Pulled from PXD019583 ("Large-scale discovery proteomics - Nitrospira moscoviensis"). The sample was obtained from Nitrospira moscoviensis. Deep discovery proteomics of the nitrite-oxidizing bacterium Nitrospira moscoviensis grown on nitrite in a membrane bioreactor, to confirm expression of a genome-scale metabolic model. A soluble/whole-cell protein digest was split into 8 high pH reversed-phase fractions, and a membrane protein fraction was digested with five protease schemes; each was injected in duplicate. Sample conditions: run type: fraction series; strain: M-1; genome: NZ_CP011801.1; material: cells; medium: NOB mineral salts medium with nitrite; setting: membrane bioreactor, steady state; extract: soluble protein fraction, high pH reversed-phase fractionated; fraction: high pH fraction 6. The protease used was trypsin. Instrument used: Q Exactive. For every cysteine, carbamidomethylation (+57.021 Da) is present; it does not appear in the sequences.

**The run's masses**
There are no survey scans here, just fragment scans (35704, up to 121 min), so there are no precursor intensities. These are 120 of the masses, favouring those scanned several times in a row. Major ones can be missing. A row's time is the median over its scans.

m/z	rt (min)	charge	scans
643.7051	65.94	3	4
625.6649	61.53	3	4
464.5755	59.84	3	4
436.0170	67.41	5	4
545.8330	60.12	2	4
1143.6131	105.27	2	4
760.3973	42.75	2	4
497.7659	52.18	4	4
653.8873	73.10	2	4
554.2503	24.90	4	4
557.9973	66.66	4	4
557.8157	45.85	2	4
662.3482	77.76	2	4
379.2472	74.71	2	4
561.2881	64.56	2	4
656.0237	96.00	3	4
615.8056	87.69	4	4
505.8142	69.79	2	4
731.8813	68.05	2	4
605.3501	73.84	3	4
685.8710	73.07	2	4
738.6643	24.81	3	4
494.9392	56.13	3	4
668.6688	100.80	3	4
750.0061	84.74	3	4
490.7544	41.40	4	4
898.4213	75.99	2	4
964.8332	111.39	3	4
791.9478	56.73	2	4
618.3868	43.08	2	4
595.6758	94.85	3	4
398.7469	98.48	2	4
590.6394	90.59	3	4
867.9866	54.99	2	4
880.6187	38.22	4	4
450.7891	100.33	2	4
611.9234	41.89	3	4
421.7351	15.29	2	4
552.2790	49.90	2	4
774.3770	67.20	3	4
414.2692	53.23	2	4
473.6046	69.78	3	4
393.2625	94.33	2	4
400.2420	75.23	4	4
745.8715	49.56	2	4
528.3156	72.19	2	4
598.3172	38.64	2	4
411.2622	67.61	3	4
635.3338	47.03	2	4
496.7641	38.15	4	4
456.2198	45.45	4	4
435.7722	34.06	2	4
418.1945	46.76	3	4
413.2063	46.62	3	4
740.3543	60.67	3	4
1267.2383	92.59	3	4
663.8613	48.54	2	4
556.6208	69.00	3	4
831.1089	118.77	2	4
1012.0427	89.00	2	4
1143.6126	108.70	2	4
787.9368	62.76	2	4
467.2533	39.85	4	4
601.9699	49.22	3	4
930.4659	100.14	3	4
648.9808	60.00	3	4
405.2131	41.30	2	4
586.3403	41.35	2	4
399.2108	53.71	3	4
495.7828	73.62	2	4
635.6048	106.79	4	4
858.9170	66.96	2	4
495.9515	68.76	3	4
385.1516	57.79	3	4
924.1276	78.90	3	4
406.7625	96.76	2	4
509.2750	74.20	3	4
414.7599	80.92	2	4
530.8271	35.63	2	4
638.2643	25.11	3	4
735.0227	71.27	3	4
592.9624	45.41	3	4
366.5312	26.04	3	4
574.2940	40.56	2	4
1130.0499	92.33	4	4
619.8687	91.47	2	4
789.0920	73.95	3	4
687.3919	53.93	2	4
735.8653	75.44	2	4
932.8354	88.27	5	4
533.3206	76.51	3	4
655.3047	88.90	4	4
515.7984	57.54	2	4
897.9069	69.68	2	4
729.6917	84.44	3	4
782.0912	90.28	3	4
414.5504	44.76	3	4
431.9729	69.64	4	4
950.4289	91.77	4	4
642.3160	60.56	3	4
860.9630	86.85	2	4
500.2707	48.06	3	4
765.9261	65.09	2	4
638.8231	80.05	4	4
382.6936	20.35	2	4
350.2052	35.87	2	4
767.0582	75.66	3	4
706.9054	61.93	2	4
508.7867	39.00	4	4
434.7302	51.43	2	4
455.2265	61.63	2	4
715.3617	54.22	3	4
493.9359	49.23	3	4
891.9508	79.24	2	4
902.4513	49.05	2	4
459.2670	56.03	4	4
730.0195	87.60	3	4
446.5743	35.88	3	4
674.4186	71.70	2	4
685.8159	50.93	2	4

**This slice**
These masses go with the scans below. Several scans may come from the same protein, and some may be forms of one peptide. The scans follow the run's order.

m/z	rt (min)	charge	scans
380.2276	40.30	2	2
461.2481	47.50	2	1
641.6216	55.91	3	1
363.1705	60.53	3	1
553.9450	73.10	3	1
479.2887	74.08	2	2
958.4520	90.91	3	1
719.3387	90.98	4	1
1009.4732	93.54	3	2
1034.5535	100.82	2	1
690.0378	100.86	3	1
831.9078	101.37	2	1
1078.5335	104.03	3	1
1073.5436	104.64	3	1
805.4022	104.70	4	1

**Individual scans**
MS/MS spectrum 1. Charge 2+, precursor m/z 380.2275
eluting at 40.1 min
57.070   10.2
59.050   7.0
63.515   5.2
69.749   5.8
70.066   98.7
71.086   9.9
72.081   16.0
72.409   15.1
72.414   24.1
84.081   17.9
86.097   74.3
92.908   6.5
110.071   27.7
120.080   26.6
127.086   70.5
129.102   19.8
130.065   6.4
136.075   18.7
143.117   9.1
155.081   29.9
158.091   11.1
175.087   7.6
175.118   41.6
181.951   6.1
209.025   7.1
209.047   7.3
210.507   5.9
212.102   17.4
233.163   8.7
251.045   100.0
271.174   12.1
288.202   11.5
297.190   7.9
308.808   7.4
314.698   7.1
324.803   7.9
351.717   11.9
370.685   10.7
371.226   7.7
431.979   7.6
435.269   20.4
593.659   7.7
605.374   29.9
Explained peaks:
mz,ion
175.118,y1+ +R
288.202,y2+ +L
435.269,y3+ +F
605.374,y5+ +GI
351.717,y6++ +P
155.081,b2+ +GP
212.102,b3+ +G
158.091,y1-NH3+
271.174,y2-NH3+
127.086,a2+
371.226,parent-H2O++
70.066,Imm-P
86.097,Imm-L/I
120.080,Imm-F
Best match: GPGIFLR (99%)
From: Ribonuclease P protein component (rnpA, A0A0K2G7Y2)

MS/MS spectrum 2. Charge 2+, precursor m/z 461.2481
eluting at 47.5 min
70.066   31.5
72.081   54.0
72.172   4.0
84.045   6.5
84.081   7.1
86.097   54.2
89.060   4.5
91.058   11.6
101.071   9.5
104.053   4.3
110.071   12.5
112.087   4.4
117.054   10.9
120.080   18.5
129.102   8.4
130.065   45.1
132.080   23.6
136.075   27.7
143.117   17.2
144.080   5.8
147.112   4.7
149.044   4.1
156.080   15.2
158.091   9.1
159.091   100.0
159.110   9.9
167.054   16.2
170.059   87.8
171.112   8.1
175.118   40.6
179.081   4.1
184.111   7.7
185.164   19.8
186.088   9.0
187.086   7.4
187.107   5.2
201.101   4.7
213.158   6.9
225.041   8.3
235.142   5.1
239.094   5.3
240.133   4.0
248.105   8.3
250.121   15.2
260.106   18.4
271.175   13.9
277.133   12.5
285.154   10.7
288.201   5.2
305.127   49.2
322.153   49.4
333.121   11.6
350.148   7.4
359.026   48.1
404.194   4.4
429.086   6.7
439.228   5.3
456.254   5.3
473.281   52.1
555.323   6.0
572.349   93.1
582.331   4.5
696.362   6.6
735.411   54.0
Explained peaks:
mz,ion
175.118,y1+ +R
288.201,y2+ +L
473.281,y4+ +GQ
572.349,y5+ +V
735.411,y6+ +Y
350.148,b2+ +WY
158.091,y1-NH3+
271.175,y2-NH3+
456.254,y4-NH3+
555.323,y5-NH3+
322.153,a2+
186.088,int(GQ)
285.154,int(VGQ)
72.081,Imm-V
84.045,Imm-Q-NH3
86.097,Imm-L/I
101.071,Imm-Q
112.087,Imm-R-NH3
136.075,Imm-Y
159.091,Imm-W
Best match: WYVGQLR (99%)
From: HicB family protein (NITMOv2_2259, A0A0K2GCJ2)

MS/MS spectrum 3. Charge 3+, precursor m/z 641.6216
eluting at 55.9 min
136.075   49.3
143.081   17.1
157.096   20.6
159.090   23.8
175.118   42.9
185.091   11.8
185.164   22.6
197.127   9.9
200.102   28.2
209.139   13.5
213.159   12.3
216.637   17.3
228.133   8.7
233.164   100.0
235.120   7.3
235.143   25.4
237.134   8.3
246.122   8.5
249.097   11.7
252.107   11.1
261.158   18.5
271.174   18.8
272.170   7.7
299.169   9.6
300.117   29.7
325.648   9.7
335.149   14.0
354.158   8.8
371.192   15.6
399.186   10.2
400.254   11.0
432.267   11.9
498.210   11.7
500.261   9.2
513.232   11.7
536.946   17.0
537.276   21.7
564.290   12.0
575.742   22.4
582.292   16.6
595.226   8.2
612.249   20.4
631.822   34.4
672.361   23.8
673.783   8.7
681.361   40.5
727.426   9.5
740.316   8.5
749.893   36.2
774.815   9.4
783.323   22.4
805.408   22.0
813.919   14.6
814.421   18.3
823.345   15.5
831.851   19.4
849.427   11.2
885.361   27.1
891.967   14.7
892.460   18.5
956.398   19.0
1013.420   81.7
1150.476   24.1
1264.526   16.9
Explained peaks:
mz,ion
175.118,y1+ +R
335.149,y2+ +C
498.210,y3+ +Y
612.249,y4+ +N
885.361,y6+ +SW
956.398,y7+ +A
1013.420,y8+ +G
1150.476,y9+ +H
575.742,y9++
1264.526,y10+ +N
783.323,y13++ +SDV
831.851,y14++ +P
261.158,b2+ +FL
595.226,y4-NH3+
673.783,y11-NH3++
774.815,y13-NH3++
823.345,y14-NH3++
233.164,a2+
157.096,int(PS-CO)
185.091,int(PS)
252.107,int(NH)
300.117,int(PSD)
399.186,int(PSDV)
136.075,Imm-Y
159.090,Imm-W
Best match: FLPSDVNHGASWNYCR (99%)
From: Glycosyltransferase (NITMOv2_3402, A0A0K2GG13)

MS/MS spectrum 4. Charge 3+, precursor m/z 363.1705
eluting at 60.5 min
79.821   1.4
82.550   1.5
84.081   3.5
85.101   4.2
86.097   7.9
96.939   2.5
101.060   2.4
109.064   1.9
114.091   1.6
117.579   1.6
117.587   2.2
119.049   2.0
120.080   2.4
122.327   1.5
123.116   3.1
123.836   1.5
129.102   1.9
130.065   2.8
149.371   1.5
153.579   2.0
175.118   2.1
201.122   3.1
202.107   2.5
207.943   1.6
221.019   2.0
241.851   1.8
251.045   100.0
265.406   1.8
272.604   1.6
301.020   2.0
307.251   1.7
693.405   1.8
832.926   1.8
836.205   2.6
Explained peaks: none
Best match: unidentified

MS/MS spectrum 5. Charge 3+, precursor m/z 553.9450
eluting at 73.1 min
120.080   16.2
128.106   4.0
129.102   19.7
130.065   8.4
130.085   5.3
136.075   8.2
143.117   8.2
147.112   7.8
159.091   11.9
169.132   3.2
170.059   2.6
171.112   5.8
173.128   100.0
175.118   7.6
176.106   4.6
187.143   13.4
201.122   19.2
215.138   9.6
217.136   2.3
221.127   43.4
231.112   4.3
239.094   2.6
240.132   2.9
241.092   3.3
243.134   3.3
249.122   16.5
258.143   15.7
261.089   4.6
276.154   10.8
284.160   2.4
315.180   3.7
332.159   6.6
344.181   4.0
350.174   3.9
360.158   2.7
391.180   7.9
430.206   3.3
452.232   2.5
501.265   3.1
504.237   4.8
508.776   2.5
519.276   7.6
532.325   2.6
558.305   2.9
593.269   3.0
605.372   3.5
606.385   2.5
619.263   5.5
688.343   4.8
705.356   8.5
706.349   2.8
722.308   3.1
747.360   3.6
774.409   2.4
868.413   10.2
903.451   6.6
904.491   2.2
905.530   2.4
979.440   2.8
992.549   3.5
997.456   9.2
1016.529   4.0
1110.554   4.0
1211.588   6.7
Explained peaks:
mz,ion
147.112,y1+ +K
276.154,y2+ +E
391.180,y3+ +D
519.276,y4+ +K
705.356,y5+ +W
868.413,y6+ +Y
997.456,y7+ +E
1211.588,y9+ +TL
201.122,b2+ +SL
129.102,y1-H2O+
130.085,y1-NH3+
258.143,y2-H2O+
501.265,y4-H2O+
979.440,y7-H2O+
284.160,b3-H2O+
173.128,a2+
187.143,int(LT-CO)
215.138,int(LT)
221.127,int(TF-CO)
231.112,int(TF-H2O)
243.134,int(LE)
249.122,int(TF)
315.180,int(WK)
344.181,int(TLE)
430.206,int(WKD)
593.269,int(YWKD)
120.080,Imm-F
136.075,Imm-Y
159.091,Imm-W
Best match: SLTFTLEYWKDEK (99%)
From: HicB family protein (NITMOv2_2259, A0A0K2GCJ2)

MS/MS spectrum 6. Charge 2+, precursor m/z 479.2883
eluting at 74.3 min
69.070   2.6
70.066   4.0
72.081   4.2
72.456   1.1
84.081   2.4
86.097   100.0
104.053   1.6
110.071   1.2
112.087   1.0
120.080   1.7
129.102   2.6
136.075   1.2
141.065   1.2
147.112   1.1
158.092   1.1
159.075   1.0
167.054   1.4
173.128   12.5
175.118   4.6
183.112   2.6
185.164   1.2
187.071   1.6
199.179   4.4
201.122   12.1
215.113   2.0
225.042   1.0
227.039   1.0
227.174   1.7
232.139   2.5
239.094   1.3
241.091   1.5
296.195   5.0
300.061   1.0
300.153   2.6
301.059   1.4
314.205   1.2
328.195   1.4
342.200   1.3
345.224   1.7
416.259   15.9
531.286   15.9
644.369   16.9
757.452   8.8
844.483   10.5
Explained peaks:
mz,ion
175.118,y1+ +R
232.139,y2+ +G
345.224,y3+ +L
416.259,y4+ +A
531.286,y5+ +D
644.369,y6+ +L
757.452,y7+ +I
844.483,y8+ +S
201.122,b2+ +IS
314.205,b3+ +I
158.092,y1-NH3+
215.113,y2-NH3+
328.195,y3-NH3+
183.112,b2-H2O+
296.195,b3-H2O+
173.128,a2+
159.075,int(DA-CO)
187.071,int(DA)
199.179,int(IL-CO)
227.174,int(IL)
300.153,int(LDA)
342.200,int(ILD)
86.097,Imm-L/I
112.087,Imm-R-NH3
Best match: ISILDALGR (99%)
From: Molybdopterin molybdenumtransferase (moeA, A0A0K2GGH8)

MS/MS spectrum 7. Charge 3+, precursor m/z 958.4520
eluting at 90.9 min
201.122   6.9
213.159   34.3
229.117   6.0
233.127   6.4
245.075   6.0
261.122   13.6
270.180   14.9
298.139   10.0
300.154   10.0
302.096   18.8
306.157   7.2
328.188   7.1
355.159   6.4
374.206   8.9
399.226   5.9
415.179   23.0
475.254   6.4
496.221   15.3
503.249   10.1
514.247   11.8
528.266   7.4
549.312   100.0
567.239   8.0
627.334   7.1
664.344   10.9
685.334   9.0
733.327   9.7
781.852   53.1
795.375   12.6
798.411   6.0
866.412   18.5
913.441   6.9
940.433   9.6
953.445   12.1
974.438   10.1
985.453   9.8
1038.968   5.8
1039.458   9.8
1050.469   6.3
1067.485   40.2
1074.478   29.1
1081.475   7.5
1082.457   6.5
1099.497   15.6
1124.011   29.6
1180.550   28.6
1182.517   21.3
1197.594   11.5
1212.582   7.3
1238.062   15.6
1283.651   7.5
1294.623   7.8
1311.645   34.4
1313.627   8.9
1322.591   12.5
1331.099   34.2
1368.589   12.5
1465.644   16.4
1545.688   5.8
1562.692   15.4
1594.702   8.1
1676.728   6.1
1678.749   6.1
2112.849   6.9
Explained peaks:
mz,ion
549.312,y5+
664.344,y6+ +D
795.375,y7+ +M
866.412,y8+ +A
953.445,y9+ +S
1067.485,y10+ +N
1182.517,y11+ +D
1368.589,y12+ +W
1465.644,y13+ +P
733.327,y13++
1562.692,y14+ +P
781.852,y14++
1676.728,y15+ +N
974.438,y17++ +RD
1038.968,y18++ +E
1074.478,y19++ +A
1124.011,y20++ +V
1180.550,y21++ +I
1238.062,y22++ +D
1331.099,y24++ +GE
213.159,b2+ +VL
270.180,b3+ +G
399.226,b4+ +E
514.247,b5+ +D
627.334,b6+ +I
1197.594,b11+
1311.645,b12+ +N
1050.469,y10-NH3+
1545.688,y14-NH3+
1322.591,y24-NH3++
1294.623,b12-NH3+
1283.651,a12+
201.122,int(DI-CO)
229.117,int(DI)
245.075,int(ED)
300.154,int(LGE)
302.096,int(GED)
415.179,int(LGED)
Best match: VLGEDIVAERDNPPWDNSAMDGFAVR (99%)
From: Molybdopterin molybdenumtransferase (moeA, A0A0K2GGH8)

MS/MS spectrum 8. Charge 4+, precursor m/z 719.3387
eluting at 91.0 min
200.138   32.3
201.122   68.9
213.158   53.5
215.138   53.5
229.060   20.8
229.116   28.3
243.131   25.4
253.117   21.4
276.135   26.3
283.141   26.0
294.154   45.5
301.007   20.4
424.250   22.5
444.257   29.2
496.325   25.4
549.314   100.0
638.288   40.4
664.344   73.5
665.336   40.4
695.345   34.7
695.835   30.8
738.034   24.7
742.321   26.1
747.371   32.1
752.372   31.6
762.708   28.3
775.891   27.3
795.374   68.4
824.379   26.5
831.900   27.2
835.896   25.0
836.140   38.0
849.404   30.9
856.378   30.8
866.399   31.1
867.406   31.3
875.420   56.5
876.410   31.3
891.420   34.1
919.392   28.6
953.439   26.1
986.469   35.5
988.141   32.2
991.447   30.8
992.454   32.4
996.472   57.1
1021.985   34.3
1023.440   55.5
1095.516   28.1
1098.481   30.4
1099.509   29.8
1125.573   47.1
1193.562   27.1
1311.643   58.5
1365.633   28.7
Explained peaks:
mz,ion
549.314,y5+
664.344,y6+ +D
795.374,y7+ +M
866.399,y8+ +A
953.439,y9+ +S
213.158,b2+ +VL
1311.643,b12+
695.835,b13-H2O++
867.406,y8+ iso1
Best match: VLGEDIVAERDNPPWDNSAMDGFAVR via the M+1 peak (45%); VLGEDIVAERDNPPWDN(+0.98)SAMDGFAVR (10%)
Either deamidation, or the instrument picked a heavier isotope.
From: Molybdopterin molybdenumtransferase (moeA, A0A0K2GGH8), if the peptide is right

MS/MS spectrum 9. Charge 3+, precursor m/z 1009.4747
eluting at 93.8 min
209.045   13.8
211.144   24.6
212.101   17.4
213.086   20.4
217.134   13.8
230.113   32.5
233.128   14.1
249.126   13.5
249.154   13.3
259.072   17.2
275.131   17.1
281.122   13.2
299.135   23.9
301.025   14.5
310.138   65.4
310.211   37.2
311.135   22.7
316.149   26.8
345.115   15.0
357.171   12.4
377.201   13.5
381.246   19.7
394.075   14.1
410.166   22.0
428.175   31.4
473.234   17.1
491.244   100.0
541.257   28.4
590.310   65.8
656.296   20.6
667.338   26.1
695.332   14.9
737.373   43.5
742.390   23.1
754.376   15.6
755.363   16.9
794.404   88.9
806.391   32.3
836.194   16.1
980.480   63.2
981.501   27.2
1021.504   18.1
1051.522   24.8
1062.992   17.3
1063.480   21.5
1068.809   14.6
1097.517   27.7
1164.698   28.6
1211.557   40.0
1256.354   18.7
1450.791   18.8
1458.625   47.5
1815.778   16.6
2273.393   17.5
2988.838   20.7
Explained peaks: none
Best match: unknown

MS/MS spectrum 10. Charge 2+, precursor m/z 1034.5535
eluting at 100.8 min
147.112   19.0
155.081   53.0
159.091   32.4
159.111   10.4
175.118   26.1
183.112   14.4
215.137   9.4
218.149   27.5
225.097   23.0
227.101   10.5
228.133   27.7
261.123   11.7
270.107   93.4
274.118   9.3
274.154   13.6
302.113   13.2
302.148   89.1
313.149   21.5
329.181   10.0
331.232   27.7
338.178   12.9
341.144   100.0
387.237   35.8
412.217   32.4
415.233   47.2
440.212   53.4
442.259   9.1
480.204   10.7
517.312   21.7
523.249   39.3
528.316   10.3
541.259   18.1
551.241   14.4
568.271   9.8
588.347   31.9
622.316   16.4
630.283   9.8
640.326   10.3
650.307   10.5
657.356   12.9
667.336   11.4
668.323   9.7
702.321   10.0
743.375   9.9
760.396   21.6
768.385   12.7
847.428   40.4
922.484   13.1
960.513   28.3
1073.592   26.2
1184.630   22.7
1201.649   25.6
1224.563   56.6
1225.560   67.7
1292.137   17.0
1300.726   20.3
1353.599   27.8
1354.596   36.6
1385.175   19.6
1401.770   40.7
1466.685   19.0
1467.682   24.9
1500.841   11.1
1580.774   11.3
Explained peaks:
mz,ion
147.112,y1+ +K
218.149,y2+ +A
331.232,y3+ +L
517.312,y4+ +W
588.347,y5+ +A
760.396,y7+ +GD
847.428,y8+ +S
960.513,y9+ +L
1073.592,y10+ +L
1201.649,y11+ +Q
1300.726,y12+ +V
1401.770,y13+ +T
1500.841,y14+ +V
228.133,b2+ +LN
568.271,b6+
667.336,b7+ +V
768.385,b8+ +T
743.375,y7-NH3+
1184.630,y11-NH3+
480.204,b5-NH3+
551.241,b6-NH3+
650.307,b7-NH3+
270.107,int(PGD)
329.181,int(TVQ)
341.144,int(PGDA)
440.212,int(PGDAV)
541.259,int(PGDAVT)
159.091,Imm-W
Best match: LNPGDAVTVQLLSGDAWLAK (99%)
From: Molybdopterin molybdenumtransferase (moeA, A0A0K2GGH8)
Looks chimeric with: SVPGFLIEPYYVYYSNR (2+, m/z 1034.01): y1+ 175.118, y5+ 702.321, y9+ 1224.563, y10+ 1353.599, y11+ 1466.685

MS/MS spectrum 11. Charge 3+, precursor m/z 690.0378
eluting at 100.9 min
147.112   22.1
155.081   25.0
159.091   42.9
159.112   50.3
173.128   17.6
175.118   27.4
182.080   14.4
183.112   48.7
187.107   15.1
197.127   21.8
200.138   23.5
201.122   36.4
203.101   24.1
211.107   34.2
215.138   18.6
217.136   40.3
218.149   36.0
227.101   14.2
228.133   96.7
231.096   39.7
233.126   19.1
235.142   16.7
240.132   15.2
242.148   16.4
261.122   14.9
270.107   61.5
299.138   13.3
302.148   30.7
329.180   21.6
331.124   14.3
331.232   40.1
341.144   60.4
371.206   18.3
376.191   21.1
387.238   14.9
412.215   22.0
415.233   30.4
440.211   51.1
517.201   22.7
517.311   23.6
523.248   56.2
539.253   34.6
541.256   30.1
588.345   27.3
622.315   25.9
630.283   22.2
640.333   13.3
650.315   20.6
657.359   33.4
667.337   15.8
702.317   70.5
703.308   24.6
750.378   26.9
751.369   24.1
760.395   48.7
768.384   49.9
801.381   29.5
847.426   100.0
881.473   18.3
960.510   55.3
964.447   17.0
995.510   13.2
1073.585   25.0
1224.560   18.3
The same neutral mass as scan 10, in a different charge state and at about the same time. Shared peaks include scan 10's y2+, y3+, y4+, y5+, y7+, y8+, y9+ and y10+.
Explained peaks:
mz,ion
147.112,y1+ +K
218.149,y2+ +A
331.232,y3+ +L
517.311,y4+ +W
588.345,y5+ +A
760.395,y7+ +GD
847.426,y8+ +S
960.510,y9+ +L
1073.585,y10+ +L
228.133,b2+ +LN
667.337,b7+
768.384,b8+ +T
995.510,b10+ +VQ
201.122,y2-NH3+
211.107,b2-NH3+
650.315,b7-NH3+
750.378,b8-H2O+
200.138,a2+
270.107,int(PGD)
329.180,int(TVQ)
331.124,int(SGDA)
341.144,int(PGDA)
371.206,int(AWL)
440.211,int(PGDAV)
541.256,int(PGDAVT)
159.091,Imm-W
Best match: LNPGDAVTVQLLSGDAWLAK (99%)
From: Molybdopterin molybdenumtransferase (moeA, A0A0K2GGH8)

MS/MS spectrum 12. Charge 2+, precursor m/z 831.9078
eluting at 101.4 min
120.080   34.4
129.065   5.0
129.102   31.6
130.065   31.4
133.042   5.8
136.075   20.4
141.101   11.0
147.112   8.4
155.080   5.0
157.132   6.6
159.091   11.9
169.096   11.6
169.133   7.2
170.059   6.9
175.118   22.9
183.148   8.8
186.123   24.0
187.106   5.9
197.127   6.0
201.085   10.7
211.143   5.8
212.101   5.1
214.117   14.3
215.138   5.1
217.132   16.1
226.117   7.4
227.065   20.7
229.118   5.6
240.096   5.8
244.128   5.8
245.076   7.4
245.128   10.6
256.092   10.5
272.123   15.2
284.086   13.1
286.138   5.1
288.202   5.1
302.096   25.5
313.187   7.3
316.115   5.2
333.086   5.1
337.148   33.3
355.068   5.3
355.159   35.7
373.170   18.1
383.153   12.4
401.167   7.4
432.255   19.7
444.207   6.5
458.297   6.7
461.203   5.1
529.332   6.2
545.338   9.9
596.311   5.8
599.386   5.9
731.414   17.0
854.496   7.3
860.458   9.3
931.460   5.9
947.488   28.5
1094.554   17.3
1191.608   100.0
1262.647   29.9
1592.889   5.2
Explained peaks:
mz,ion
175.118,y1+ +R
288.202,y2+ +L
432.255,y4+ +GS
545.338,y5+ +L
731.414,y6+ +W
860.458,y7+ +E
947.488,y8+ +S
1094.554,y9+ +F
1191.608,y10+ +P
596.311,y10++
1262.647,y11+ +A
245.076,b2+ +ED
302.096,b3+ +G
401.167,b4+ +V
227.065,b2-H2O+
284.086,b3-H2O+
383.153,b4-H2O+
373.170,a4+
141.101,int(AP-CO)
169.096,int(AP)
217.132,int(PF-CO)
245.128,int(PF)
272.123,int(DGV)
461.203,int(PFSE)
120.080,Imm-F
159.091,Imm-W
Best match: EDGVAPFSEWLGSLR (99%)
From: Addiction module killer protein (NITMOv2_0924, A0A0K2G8S4)

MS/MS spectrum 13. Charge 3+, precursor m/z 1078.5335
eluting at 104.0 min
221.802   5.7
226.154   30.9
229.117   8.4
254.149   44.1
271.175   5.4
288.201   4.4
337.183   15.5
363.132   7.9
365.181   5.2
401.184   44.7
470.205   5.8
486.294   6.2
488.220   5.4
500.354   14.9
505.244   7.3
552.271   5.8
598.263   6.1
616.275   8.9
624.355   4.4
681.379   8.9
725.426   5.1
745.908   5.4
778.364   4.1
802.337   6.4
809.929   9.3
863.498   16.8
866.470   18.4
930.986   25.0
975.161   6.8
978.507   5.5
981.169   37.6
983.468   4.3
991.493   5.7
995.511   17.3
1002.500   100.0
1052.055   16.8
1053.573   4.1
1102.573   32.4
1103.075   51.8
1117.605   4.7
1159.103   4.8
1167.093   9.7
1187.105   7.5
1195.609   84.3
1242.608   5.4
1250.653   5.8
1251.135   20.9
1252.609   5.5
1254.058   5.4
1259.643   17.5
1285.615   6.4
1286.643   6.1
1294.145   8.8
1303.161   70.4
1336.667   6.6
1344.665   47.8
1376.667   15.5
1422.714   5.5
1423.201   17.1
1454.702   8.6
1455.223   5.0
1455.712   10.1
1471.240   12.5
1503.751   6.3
Explained peaks:
mz,ion
288.201,y2+ +LR
500.354,y4+ +LV
863.498,y7+ +AYE
978.507,y8+ +D
624.355,y10++ +IR
681.379,y11++ +N
745.908,y12++ +E
809.929,y13++ +Q
866.470,y14++ +L
930.986,y15++ +E
995.511,y16++ +E
1052.055,y17++ +L
1102.573,y18++ +T
1167.093,y19++ +E
1195.609,y20++ +G
1259.643,y21++ +Q
1303.161,y22++ +S
1376.667,y23++ +M(+15.99)
1454.702,y25++ +GV
1002.500,y26+++ +P
229.117,b2+ +EV
271.175,y2-NH3+
1117.605,y9-NH3+
1187.105,y20-NH3++
1250.653,y21-H2O++
1251.135,y21-NH3++
1294.145,y22-H2O++
1344.665,y23-CH4SO++
1422.714,y25-CH4SO++
365.181,b4-H2O+
254.149,int(VPG)
363.132,int(M(+15.99)SQ)
401.184,int(PGVM(+15.99))
616.275,int(PGVM(+15.99)SQ)
1103.075,y18++ iso1
Best match: EVPGVM(+15.99)SQGETLEELQENIRDAYELVLR (99%)
From: HicB family protein (NITMOv2_2259, A0A0K2GCJ2)

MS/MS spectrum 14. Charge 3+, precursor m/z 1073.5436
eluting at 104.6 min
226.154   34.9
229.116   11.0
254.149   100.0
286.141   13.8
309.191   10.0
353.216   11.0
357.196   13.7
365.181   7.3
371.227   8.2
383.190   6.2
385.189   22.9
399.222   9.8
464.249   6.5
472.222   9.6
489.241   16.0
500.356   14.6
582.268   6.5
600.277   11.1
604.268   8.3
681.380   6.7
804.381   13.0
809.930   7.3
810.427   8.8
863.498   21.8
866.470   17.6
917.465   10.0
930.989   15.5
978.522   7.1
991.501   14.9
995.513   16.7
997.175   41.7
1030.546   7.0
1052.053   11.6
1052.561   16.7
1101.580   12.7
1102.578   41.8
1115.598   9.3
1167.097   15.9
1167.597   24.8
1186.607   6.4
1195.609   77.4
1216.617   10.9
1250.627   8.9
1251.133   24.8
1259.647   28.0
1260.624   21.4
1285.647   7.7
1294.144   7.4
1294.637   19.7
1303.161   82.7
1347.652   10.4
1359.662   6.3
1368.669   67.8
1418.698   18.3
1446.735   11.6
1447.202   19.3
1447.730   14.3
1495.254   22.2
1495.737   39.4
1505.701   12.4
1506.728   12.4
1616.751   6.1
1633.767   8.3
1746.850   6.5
Explained peaks:
mz,ion
500.356,y4+
863.498,y7+ +AYE
978.522,y8+ +D
681.380,y11++ +NIR
809.930,y13++ +QE
866.470,y14++ +L
930.989,y15++ +E
995.513,y16++ +E
1052.053,y17++ +L
1102.578,y18++ +T
1167.097,y19++ +E
1195.609,y20++ +G
1259.647,y21++ +Q
1303.161,y22++ +S
1368.669,y23++ +M
1446.735,y25++ +GV
1495.254,y26++ +P
229.116,b2+ +EV
383.190,b4+ +PG
1186.607,y20-H2O++
1250.627,y21-H2O++
1251.133,y21-NH3++
1294.144,y22-H2O++
1294.637,y22-NH3++
1359.662,y23-H2O++
365.181,b4-H2O+
464.249,b5-H2O+
254.149,int(VPG)
353.216,int(VPGV)
385.189,int(PGVM)
472.222,int(PGVMS)
600.277,int(PGVMSQ)
810.427,y13++ iso1
1052.561,y17++ iso1
1167.597,y19++ iso1
Best match: EVPGVMSQGETLEELQENIRDAYELVLR via the M+1 peak (90%)
From: HicB family protein (NITMOv2_2259, A0A0K2GCJ2)

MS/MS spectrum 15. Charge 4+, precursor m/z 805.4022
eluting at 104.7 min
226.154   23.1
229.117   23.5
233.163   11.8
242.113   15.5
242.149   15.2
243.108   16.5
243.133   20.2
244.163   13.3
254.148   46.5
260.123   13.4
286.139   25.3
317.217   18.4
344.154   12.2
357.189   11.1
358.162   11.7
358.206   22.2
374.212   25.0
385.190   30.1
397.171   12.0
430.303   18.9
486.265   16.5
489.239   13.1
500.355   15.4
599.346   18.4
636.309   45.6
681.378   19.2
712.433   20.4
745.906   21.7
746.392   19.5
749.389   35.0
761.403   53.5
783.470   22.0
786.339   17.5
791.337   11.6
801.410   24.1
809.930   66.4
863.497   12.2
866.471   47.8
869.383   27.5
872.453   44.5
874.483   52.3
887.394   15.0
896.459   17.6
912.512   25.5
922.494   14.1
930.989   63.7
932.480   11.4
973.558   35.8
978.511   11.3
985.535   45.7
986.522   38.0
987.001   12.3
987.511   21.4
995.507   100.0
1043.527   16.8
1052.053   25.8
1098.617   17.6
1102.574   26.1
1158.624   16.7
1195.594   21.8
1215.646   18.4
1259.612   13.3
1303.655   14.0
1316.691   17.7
Explained peaks:
mz,ion
500.355,y4+
863.497,y7+ +AYE
978.511,y8+ +D
681.378,y11++ +NIR
745.906,y12++ +E
809.930,y13++ +Q
866.471,y14++ +L
930.989,y15++ +E
995.507,y16++ +E
1052.053,y17++ +L
1102.574,y18++ +T
1195.594,y20++ +GE
229.117,b2+ +EV
801.410,y13-NH3++
986.522,y16-H2O++
987.001,y16-NH3++
1043.527,y17-NH3++
254.148,int(VPG)
385.190,int(PGVM)
987.511,y16-NH3++ iso1
Best match: EVPGVMSQGETLEELQENIRDAYELVLR via the M+1 peak (80%); EVPGVMSQ(+0.98)GETLEELQENIRDAYELVLR (5%)
Either deamidation, or the instrument picked a heavier isotope.
From: HicB family protein (NITMOv2_2259, A0A0K2GCJ2)

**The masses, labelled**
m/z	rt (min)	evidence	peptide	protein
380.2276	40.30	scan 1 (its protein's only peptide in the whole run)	GPGIFLR	rnpA (rests on one peptide)
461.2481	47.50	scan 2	WYVGQLR	HicB family protein (A0A0K2GCJ2)
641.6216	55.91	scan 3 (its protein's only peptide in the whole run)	FLPSDVNHGASWNYCR	Glycosyltransferase (A0A0K2GG13) (rests on one peptide)
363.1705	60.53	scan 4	not assigned	-
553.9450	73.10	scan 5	SLTFTLEYWKDEK	HicB family protein (A0A0K2GCJ2)
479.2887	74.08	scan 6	ISILDALGR	moeA
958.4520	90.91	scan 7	VLGEDIVAERDNPPWDNSAMDGFAVR	moeA
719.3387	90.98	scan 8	VLGEDIVAERDNPPWDNSAMDGFAVR via the M+1 peak (only a guess)	moeA, if the peptide is right
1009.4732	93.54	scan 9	not assigned	-
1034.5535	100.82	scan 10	LNPGDAVTVQLLSGDAWLAK	moeA
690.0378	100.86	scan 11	LNPGDAVTVQLLSGDAWLAK	moeA
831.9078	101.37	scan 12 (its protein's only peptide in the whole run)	EDGVAPFSEWLGSLR	Addiction module killer protein (A0A0K2G8S4) (rests on one peptide)
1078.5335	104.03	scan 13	EVPGVM(+15.99)SQGETLEELQENIRDAYELVLR	HicB family protein (A0A0K2GCJ2)
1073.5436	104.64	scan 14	EVPGVMSQGETLEELQENIRDAYELVLR via the M+1 peak	HicB family protein (A0A0K2GCJ2)
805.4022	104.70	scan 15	EVPGVMSQGETLEELQENIRDAYELVLR via the M+1 peak (uncertain)	HicB family protein (A0A0K2GCJ2)

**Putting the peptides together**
- Scans 2, 5, 13, 14 and 15: 3 peptides of HicB family protein (NITMOv2_2259, A0A0K2GCJ2). These scans cover residues 5-52 of its 74 residues.
- Scans 6, 7, 10 and 11: 3 peptides of Molybdopterin molybdenumtransferase (moeA, A0A0K2GGH8). These scans cover residues 32-66 and 399-418 of its 432 residues. Scan 8 may belong here too.